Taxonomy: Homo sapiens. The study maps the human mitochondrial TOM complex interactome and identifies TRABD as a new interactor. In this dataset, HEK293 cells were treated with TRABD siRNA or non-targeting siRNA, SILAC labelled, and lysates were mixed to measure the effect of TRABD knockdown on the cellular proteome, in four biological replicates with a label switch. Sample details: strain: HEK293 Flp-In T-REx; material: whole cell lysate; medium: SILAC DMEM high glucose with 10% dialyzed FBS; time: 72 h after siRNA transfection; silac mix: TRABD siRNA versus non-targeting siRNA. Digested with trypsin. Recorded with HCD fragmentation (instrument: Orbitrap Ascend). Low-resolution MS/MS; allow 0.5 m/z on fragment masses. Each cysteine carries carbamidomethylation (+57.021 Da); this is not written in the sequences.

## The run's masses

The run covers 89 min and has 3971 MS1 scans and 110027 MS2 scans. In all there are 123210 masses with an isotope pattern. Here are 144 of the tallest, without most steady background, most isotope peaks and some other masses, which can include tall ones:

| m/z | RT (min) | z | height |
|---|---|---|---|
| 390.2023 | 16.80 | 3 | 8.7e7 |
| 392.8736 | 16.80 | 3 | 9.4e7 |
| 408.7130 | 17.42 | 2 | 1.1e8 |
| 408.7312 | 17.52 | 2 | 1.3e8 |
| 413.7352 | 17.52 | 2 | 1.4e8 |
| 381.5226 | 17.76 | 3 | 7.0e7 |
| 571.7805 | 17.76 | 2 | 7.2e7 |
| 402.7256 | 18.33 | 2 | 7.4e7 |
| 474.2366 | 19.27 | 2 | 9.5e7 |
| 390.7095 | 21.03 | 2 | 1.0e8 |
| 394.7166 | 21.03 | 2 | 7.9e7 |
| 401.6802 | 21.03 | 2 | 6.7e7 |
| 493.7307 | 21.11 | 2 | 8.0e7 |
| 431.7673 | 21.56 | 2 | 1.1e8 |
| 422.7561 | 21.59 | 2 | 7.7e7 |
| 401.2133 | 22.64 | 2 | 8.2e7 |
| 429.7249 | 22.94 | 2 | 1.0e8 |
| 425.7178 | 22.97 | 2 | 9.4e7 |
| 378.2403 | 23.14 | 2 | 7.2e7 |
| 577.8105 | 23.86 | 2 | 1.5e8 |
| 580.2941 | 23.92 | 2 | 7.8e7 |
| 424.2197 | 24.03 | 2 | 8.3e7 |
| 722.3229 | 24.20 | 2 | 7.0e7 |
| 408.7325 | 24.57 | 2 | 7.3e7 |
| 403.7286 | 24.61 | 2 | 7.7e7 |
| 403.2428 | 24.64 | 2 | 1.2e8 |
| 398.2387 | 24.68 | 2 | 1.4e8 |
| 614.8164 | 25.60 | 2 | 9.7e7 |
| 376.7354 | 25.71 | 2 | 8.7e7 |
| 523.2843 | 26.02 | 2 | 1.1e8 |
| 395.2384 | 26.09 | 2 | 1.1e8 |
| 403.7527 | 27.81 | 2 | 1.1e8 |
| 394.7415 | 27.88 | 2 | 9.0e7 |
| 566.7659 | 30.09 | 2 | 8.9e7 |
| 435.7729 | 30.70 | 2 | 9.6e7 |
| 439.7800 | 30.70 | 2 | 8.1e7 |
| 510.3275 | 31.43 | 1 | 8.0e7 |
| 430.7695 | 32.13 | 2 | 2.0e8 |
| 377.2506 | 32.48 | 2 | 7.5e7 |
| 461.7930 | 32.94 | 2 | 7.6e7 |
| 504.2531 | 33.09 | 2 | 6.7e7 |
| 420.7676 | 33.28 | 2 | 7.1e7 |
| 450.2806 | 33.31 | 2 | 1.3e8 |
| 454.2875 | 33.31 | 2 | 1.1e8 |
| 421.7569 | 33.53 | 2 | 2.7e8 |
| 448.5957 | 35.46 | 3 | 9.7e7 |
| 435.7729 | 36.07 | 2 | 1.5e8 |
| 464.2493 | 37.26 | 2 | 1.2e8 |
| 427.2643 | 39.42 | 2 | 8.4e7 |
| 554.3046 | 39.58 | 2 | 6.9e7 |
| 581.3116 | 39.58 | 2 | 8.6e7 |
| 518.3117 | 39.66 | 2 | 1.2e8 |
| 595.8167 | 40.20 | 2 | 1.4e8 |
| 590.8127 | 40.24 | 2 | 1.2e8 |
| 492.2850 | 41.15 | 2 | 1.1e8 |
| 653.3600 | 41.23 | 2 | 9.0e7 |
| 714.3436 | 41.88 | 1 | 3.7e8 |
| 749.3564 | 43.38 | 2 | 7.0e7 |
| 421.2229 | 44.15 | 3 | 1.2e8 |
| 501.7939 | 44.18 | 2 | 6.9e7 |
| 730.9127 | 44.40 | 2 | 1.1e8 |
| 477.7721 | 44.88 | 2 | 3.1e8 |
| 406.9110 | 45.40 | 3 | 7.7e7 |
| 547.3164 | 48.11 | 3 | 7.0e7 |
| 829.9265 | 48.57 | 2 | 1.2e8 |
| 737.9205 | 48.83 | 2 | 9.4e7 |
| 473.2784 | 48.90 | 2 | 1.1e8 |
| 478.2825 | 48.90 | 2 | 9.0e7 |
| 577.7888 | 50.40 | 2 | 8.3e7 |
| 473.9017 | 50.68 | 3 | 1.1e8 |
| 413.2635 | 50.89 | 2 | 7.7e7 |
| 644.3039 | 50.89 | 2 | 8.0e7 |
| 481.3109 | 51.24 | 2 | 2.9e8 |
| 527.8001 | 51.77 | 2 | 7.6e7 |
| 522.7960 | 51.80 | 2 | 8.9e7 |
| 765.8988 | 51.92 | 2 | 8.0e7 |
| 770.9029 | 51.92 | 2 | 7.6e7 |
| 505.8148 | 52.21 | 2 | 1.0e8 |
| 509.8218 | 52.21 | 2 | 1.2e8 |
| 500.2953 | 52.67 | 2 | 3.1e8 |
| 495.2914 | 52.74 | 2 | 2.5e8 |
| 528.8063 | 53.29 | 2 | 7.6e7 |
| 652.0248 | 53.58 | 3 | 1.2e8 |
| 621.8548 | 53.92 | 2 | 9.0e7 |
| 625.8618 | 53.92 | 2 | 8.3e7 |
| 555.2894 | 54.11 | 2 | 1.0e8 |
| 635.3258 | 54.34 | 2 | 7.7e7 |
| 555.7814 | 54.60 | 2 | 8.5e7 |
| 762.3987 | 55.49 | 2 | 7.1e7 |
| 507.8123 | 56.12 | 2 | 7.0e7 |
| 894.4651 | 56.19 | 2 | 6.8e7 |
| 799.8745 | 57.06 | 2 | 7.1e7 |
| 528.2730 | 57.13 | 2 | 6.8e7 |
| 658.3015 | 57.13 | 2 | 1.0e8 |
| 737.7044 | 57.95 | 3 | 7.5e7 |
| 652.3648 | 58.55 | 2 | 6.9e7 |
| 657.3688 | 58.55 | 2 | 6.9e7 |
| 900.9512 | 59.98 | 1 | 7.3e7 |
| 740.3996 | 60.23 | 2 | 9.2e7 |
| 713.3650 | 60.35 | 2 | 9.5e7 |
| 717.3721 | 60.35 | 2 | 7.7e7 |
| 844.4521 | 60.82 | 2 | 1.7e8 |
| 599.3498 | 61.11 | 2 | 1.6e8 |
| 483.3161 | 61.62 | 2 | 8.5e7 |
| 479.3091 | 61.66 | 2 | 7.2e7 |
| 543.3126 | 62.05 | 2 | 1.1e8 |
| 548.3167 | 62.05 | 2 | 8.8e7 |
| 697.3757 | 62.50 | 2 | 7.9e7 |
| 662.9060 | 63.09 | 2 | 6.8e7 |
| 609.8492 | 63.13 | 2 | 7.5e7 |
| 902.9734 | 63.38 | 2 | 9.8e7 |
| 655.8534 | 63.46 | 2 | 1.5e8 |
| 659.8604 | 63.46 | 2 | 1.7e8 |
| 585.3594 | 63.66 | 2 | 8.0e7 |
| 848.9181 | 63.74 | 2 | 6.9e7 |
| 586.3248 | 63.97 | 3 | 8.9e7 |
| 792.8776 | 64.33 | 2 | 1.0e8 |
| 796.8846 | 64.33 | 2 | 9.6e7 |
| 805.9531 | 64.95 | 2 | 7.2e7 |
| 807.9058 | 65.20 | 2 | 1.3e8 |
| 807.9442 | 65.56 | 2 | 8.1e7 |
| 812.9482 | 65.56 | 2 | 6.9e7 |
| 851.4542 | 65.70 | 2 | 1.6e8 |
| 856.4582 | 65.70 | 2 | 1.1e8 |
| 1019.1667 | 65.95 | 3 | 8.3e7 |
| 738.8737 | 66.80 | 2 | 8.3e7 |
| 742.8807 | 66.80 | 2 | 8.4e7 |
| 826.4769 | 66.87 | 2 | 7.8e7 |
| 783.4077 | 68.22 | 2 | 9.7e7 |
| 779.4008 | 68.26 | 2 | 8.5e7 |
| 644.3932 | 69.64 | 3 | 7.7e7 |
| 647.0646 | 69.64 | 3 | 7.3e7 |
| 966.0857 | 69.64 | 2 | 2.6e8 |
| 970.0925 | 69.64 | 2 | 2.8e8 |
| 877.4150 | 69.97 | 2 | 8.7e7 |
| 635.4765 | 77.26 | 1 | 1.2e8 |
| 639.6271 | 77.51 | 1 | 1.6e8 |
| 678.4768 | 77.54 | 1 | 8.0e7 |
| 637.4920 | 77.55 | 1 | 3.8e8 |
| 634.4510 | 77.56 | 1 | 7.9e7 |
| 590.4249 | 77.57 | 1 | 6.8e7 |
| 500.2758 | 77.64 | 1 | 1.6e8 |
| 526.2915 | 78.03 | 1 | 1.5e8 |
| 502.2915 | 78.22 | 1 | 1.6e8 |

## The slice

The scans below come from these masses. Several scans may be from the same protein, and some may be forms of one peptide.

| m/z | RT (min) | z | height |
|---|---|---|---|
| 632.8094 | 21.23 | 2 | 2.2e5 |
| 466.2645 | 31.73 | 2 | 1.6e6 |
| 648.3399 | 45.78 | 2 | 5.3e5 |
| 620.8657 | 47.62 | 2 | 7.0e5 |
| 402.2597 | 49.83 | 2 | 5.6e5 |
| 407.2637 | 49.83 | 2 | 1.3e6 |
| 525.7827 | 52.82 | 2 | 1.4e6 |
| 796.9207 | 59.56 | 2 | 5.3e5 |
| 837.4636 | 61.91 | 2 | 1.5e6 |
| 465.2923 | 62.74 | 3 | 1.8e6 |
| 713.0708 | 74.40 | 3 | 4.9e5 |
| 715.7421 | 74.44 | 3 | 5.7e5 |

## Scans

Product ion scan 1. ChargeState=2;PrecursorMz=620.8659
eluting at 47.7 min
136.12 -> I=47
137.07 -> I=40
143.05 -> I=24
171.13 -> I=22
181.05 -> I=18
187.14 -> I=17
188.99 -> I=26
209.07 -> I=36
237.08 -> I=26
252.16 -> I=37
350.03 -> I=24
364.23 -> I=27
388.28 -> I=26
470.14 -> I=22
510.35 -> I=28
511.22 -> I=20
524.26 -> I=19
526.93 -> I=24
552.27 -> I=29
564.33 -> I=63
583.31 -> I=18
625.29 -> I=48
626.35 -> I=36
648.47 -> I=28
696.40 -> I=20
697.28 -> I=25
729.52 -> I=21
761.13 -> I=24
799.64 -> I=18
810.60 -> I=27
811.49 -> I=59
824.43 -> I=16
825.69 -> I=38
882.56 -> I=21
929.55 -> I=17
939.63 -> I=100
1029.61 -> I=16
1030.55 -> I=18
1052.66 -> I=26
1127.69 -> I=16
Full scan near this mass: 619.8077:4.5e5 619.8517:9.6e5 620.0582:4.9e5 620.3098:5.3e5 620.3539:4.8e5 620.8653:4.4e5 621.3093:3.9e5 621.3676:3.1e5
Assigned peaks: 136.12 Imm-Y; 171.13 b2-H2O; 188.99 b2; 252.16 y2; 388.28 y3; 526.93 y9(2+); 648.47 y5; 811.49 y6; 882.56 y7; 939.63 y8; 1052.66 y9
First choice: STIGAYFLK[+8.0142]PK[+8.0142]
Confidence: 0.99

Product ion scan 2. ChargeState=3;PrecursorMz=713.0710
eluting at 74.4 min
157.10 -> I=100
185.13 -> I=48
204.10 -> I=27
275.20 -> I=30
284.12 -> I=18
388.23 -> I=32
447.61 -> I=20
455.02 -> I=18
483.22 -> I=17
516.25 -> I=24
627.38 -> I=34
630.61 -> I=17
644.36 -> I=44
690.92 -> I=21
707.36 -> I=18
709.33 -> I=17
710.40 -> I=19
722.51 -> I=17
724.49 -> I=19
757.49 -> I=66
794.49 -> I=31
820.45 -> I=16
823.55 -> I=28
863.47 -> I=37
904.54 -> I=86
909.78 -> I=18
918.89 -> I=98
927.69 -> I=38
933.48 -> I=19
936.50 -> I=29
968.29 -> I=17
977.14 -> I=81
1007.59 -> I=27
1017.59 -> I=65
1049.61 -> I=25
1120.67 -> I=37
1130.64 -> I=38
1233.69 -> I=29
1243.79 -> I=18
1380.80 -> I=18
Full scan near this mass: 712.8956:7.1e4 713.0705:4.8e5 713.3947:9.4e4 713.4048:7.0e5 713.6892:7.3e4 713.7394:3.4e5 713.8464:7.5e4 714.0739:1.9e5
Assigned peaks: 157.10 a2; 185.13 b2; 204.10 y2; 275.20 y3; 284.12 b3; 388.23 y4; 447.61 b8(2+); 516.25 y5; 627.38 y6-NH3; 644.36 y6; 690.92 b12(2+) or y12(2+); 707.36 precursor-H2O(3+); 757.49 y7; 863.47 y15(2+); 904.54 y8; 927.69 y16(2+); 977.14 y17(2+); 1007.59 b9; 1017.59 y9; 1120.67 b10; 1130.64 y10; 1233.69 b11; 1243.79 y11; 1380.80 y12 or b12
First choice: ALVQTEDHLLLFLQQLAGK
Confidence: 0.99

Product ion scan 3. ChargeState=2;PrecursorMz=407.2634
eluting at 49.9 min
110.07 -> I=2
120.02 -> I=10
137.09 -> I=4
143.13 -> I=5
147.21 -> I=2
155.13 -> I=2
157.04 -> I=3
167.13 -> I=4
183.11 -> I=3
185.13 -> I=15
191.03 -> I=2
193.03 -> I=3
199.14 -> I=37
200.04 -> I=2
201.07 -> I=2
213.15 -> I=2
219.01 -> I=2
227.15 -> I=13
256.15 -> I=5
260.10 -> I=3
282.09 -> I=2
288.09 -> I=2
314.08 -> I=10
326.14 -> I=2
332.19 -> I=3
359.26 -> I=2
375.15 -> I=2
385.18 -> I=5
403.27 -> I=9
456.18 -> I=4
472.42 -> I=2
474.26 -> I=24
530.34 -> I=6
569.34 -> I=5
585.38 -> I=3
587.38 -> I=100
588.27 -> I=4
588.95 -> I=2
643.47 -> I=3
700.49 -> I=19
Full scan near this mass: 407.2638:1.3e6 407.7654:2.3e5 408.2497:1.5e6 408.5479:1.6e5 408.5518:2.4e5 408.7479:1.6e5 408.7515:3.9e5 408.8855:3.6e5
Assigned peaks: 120.02 Imm-F; 167.13 y1-H2O; 185.13 y1; 199.14 a2; 227.15 b2; 314.08 y2-H2O; 332.19 y2; 385.18 y3-H2O; 403.27 y3; 474.26 y4; 569.34 y5-H2O; 587.38 y5; 588.27 y5 isotope; 700.49 y6
First choice: IILAAFR[+10.0083]
Confidence: 0.98

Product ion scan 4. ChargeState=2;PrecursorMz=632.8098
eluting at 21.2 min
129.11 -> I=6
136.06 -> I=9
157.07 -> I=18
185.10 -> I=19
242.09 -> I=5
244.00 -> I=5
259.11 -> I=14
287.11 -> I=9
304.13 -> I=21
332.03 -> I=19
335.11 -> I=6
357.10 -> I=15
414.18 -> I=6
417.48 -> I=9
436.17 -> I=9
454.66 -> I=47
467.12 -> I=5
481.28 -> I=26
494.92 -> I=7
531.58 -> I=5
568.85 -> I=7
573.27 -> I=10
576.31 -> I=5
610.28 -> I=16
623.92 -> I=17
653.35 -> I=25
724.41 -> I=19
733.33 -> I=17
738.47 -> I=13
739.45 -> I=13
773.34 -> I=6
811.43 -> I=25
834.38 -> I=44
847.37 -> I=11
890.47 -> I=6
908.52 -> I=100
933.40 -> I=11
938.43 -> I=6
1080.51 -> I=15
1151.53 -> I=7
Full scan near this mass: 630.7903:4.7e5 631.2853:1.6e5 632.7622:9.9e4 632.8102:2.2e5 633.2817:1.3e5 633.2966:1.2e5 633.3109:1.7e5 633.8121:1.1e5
Assigned peaks: 157.07 a2; 185.10 y1 or b2; 242.09 b3; 357.10 b4; 436.17 b5-H2O; 454.66 y10(2+); 481.28 y5; 576.31 y13(2+); 623.92 precursor-H2O(2+); 653.35 y7; 724.41 y8; 811.43 y9; 890.47 y10-H2O; 908.52 y10; 1080.51 y12 or b13; 1151.53 y13
First choice: LAGDPSAGDGAAPR[+10.0083]
Confidence: 0.99

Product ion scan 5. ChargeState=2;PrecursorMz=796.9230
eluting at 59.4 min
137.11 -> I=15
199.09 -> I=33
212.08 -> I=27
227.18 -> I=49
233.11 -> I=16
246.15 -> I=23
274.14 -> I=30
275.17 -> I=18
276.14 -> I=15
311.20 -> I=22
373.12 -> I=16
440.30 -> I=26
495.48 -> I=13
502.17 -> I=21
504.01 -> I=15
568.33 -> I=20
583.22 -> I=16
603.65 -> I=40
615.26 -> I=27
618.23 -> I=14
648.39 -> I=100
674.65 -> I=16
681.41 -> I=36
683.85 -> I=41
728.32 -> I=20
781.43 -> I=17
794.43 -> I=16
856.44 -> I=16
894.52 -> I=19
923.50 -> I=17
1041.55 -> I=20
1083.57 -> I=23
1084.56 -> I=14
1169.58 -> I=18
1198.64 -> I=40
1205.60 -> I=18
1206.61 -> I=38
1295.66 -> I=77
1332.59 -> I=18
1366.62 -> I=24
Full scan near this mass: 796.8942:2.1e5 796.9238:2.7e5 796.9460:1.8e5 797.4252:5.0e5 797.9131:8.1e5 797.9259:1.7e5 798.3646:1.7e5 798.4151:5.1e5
Assigned peaks: 137.11 y1-H2O; 199.09 a2; 212.08 y2; 227.18 b2; 311.20 y3; 440.30 y4; 568.33 y5; 648.39 y11(2+); 681.41 y6; 683.85 y12(2+); 781.43 b7-H2O; 794.43 y7; 894.52 b8-H2O; 923.50 y8; 1083.57 y9; 1084.56 y9 isotope; 1198.64 y10; 1295.66 y11; 1366.62 y12
First choice: LLAPDCEIIQEVGK[+8.0142]
Confidence: 0.99

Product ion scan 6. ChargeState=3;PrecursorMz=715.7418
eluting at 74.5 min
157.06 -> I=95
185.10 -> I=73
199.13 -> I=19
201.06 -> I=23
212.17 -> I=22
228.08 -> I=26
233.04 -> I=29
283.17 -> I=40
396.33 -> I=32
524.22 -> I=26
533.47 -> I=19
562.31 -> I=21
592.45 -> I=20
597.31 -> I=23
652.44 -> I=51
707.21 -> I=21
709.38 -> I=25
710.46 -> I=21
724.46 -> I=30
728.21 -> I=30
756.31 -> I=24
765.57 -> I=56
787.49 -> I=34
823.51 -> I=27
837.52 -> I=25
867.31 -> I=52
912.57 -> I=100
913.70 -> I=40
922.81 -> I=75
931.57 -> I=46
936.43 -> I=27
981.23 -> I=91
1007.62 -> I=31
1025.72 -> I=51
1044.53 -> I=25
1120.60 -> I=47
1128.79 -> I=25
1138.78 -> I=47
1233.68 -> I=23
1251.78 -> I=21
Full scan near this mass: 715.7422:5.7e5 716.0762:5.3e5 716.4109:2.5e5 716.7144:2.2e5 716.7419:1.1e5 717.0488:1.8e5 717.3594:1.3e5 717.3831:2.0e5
Relative to scan 2, this peptide measures about 8.01 Da heavier. Recurring here: that scan's b2, b9, b10 and b11. Moved by the same mass: that scan's y2 to 212.17, y3 to 283.17, y4 to 396.33, y6 to 652.44, y7 to 765.57.
Assigned peaks: 157.06 a2; 185.10 b2; 212.17 y2; 283.17 y3; 396.33 y4; 652.44 y6; 765.57 y7; 912.57 y8; 913.70 y8 isotope; 931.57 y16(2+); 981.23 y17(2+); 1007.62 b9; 1025.72 y9; 1120.60 b10; 1138.78 y10; 1233.68 b11; 1251.78 y11
First choice: ALVQTEDHLLLFLQQLAGK[+8.0142]
Confidence: 0.99

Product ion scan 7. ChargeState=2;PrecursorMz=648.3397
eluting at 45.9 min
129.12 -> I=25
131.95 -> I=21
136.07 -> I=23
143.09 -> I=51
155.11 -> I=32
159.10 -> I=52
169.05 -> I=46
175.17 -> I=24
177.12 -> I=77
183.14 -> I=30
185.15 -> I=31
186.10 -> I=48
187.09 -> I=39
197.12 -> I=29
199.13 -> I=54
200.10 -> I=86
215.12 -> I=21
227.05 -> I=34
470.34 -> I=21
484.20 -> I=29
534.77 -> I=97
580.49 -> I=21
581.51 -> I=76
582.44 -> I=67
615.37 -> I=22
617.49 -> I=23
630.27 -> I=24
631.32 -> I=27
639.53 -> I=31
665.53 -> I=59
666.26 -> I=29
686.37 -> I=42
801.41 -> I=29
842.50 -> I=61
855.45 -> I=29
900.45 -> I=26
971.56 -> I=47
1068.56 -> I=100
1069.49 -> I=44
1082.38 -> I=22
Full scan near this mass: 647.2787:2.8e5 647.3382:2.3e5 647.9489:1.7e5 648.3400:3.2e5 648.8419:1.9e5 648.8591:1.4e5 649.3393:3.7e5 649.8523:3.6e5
Assigned peaks: 155.11 y1; 200.10 a2; 484.20 y4; 534.77 y10(2+); 615.37 y5; 639.53 precursor-H2O(2+); 686.37 y6; 842.50 y8; 971.56 y9; 1068.56 y10; 1069.49 y10 isotope
First choice: NLPEGVAMEVTK[+8.0142]
Confidence: 0.99

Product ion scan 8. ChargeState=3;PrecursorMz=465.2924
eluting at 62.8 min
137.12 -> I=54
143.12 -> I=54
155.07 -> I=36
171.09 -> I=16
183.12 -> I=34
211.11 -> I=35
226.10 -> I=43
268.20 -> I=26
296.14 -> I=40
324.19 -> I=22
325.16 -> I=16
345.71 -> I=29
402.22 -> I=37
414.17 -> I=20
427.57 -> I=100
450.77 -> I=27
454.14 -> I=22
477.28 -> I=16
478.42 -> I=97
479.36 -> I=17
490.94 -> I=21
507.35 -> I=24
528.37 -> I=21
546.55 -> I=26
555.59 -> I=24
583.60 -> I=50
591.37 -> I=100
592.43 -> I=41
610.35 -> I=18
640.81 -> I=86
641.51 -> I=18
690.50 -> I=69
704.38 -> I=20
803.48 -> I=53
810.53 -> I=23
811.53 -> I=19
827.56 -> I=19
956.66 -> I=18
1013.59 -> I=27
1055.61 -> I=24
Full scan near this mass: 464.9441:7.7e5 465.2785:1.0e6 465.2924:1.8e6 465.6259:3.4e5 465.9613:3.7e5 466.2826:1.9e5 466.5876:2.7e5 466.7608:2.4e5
Assigned peaks: 137.12 y1-H2O; 155.07 y1; 183.12 a2; 211.11 b2; 268.20 y2; 296.14 y5(2+); 345.71 y6(2+); 402.22 b7(2+); 414.17 y7(2+); 427.57 y11(3+); 478.42 y4; 479.36 y4 isotope; 507.35 b9(2+); 528.37 y9(2+); 591.37 y5; 640.81 y11(2+); 690.50 y6; 704.38 b6; 803.48 b7; 810.53 y7-NH3; 827.56 y7; 956.66 y8; 1013.59 b9; 1055.61 y9
First choice: LPQVEHVLPLLK[+8.0142]
Confidence: 0.99

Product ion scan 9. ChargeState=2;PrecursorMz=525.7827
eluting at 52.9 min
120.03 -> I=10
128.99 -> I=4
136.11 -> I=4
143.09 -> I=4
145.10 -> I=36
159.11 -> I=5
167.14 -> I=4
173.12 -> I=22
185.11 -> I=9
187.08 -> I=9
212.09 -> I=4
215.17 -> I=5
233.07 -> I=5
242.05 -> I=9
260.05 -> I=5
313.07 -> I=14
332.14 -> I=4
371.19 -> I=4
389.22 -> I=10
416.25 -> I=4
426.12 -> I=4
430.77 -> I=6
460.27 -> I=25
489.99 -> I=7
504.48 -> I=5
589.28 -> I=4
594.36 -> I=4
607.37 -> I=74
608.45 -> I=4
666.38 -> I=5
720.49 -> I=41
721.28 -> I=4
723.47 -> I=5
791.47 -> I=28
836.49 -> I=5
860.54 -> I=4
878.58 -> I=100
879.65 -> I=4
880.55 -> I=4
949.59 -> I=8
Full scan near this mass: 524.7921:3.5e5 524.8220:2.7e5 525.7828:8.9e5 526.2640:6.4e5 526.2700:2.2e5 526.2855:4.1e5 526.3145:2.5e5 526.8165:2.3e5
Assigned peaks: 120.03 Imm-F; 145.10 a2; 167.14 y1-H2O; 173.12 b2; 185.11 y1; 242.05 b3-H2O; 260.05 b3; 313.07 b4-H2O; 332.14 y2; 371.19 y3-H2O; 389.22 y3; 416.25 a5; 430.77 y8-H2O(2+); 460.27 y4; 607.37 y5; 608.45 y5 isotope; 720.49 y6; 791.47 y7; 860.54 y8-H2O; 878.58 y8; 879.65 y8 isotope; 949.59 y9
First choice: TASALFAGFR[+10.0083]
Confidence: 0.99

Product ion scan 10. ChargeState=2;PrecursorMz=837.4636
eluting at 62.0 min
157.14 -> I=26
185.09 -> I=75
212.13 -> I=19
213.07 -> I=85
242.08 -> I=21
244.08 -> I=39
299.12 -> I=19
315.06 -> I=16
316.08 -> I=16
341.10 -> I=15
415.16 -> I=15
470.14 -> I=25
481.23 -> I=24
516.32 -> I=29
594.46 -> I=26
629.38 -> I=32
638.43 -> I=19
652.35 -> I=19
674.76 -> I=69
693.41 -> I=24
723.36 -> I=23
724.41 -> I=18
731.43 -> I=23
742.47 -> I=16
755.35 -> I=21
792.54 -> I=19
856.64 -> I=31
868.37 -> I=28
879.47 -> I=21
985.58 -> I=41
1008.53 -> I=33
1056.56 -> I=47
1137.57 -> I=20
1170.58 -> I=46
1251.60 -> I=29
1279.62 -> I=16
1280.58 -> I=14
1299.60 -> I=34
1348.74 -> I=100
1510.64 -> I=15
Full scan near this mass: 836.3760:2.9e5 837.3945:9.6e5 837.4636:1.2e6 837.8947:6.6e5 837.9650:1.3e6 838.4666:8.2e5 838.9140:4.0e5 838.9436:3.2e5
Assigned peaks: 185.09 a2; 213.07 b2; 481.23 y3; 594.46 y4; 638.43 a6; 674.76 y11(2+); 693.41 y5; 731.43 y12(2+); 792.54 y6; 879.47 y7; 1008.53 y8; 1137.57 y9; 1251.60 y10; 1348.74 y11
First choice: IVIPNEESVVIYYK[+8.0142]
Confidence: 0.99

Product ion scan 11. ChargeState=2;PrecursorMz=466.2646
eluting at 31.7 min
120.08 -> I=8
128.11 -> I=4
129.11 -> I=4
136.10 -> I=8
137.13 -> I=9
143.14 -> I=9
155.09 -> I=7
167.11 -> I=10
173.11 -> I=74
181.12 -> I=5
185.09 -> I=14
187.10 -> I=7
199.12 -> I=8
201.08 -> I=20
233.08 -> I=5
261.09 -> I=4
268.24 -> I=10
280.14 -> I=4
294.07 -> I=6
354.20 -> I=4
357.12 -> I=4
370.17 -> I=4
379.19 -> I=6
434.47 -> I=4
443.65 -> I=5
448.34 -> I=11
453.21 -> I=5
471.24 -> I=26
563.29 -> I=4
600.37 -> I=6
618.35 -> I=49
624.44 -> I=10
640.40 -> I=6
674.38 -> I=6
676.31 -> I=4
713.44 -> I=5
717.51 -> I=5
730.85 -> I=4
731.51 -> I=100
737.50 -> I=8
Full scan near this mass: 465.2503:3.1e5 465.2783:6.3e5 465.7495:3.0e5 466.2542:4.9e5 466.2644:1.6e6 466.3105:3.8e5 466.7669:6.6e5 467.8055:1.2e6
Assigned peaks: 120.08 Imm-F; 167.11 y1-H2O; 173.11 a2; 185.09 y1; 201.08 b2; 370.17 y3; 453.21 y4-H2O; 471.24 y4; 600.37 y5-H2O; 618.35 y5; 676.31 b6; 713.44 y6-H2O; 731.51 y6
First choice: TVLFTNAR[+10.0083]
Confidence: 0.99

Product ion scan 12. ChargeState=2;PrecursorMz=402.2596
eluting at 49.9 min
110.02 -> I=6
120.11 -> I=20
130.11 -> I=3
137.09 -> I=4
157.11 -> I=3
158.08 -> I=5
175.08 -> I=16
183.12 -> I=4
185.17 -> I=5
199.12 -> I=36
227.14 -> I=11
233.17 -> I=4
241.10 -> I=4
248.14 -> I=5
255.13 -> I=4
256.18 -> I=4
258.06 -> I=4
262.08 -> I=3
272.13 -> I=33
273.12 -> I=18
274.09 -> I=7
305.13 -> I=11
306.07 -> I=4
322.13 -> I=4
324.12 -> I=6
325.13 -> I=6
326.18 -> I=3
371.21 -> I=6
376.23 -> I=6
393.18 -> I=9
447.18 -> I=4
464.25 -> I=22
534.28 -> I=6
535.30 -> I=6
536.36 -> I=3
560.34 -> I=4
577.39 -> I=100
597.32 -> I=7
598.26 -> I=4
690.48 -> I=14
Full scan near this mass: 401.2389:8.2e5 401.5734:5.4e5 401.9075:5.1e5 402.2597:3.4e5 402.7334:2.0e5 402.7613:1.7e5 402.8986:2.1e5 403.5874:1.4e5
Compared with scan 3, this peptide measures about 10.01 Da lighter. Shared peaks include that scan's b2. Shifted by that mass: that scan's y1 to 175.08, y2 to 322.13, y3 to 393.18, y4 to 464.25, y5 to 577.39.
Assigned peaks: 120.11 Imm-F; 157.11 y1-H2O; 158.08 y1-NH3; 175.08 y1; 199.12 a2; 227.14 b2; 305.13 y2-NH3; 322.13 y2; 376.23 y3-NH3; 393.18 y3; 447.18 y4-NH3; 464.25 y4; 560.34 y5-NH3; 577.39 y5; 690.48 y6
First choice: IILAAFR
Confidence: 0.99

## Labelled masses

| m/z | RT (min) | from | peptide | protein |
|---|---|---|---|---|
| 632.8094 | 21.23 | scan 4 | LAGDPSAGDGAAPR[+10.0083] | PDXP |
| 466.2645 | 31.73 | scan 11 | TVLFTNAR[+10.0083] | MTREX |
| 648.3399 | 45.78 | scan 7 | NLPEGVAMEVTK[+8.0142] | MRPS10 |
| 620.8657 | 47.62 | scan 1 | STIGAYFLK[+8.0142]PK[+8.0142] | WDR36 |
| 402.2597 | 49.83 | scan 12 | IILAAFR | ATP6V1H |
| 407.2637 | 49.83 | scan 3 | IILAAFR[+10.0083] | ATP6V1H |
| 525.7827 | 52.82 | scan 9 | TASALFAGFR[+10.0083] | WDR36 |
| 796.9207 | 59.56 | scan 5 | LLAPDCEIIQEVGK[+8.0142] | EXOSC3 |
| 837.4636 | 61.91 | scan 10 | IVIPNEESVVIYYK[+8.0142] | MTREX |
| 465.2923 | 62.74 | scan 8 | LPQVEHVLPLLK[+8.0142] | MTREX |
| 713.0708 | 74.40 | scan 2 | ALVQTEDHLLLFLQQLAGK | EMC1 |
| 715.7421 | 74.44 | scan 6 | ALVQTEDHLLLFLQQLAGK[+8.0142] | EMC1 |

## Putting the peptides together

- Scans 1 and 9: 2 peptides of WD repeat-containing protein 36 (WDR36, Q8NI36). These scans cover residues 9-18 and 422-432 of its 895 residues.
- Scans 8, 10 and 11: 3 peptides of Exosome RNA helicase MTR4 (MTREX, P42285). These scans cover residues 438-449, 495-502 and 615-628 of its 1042 residues.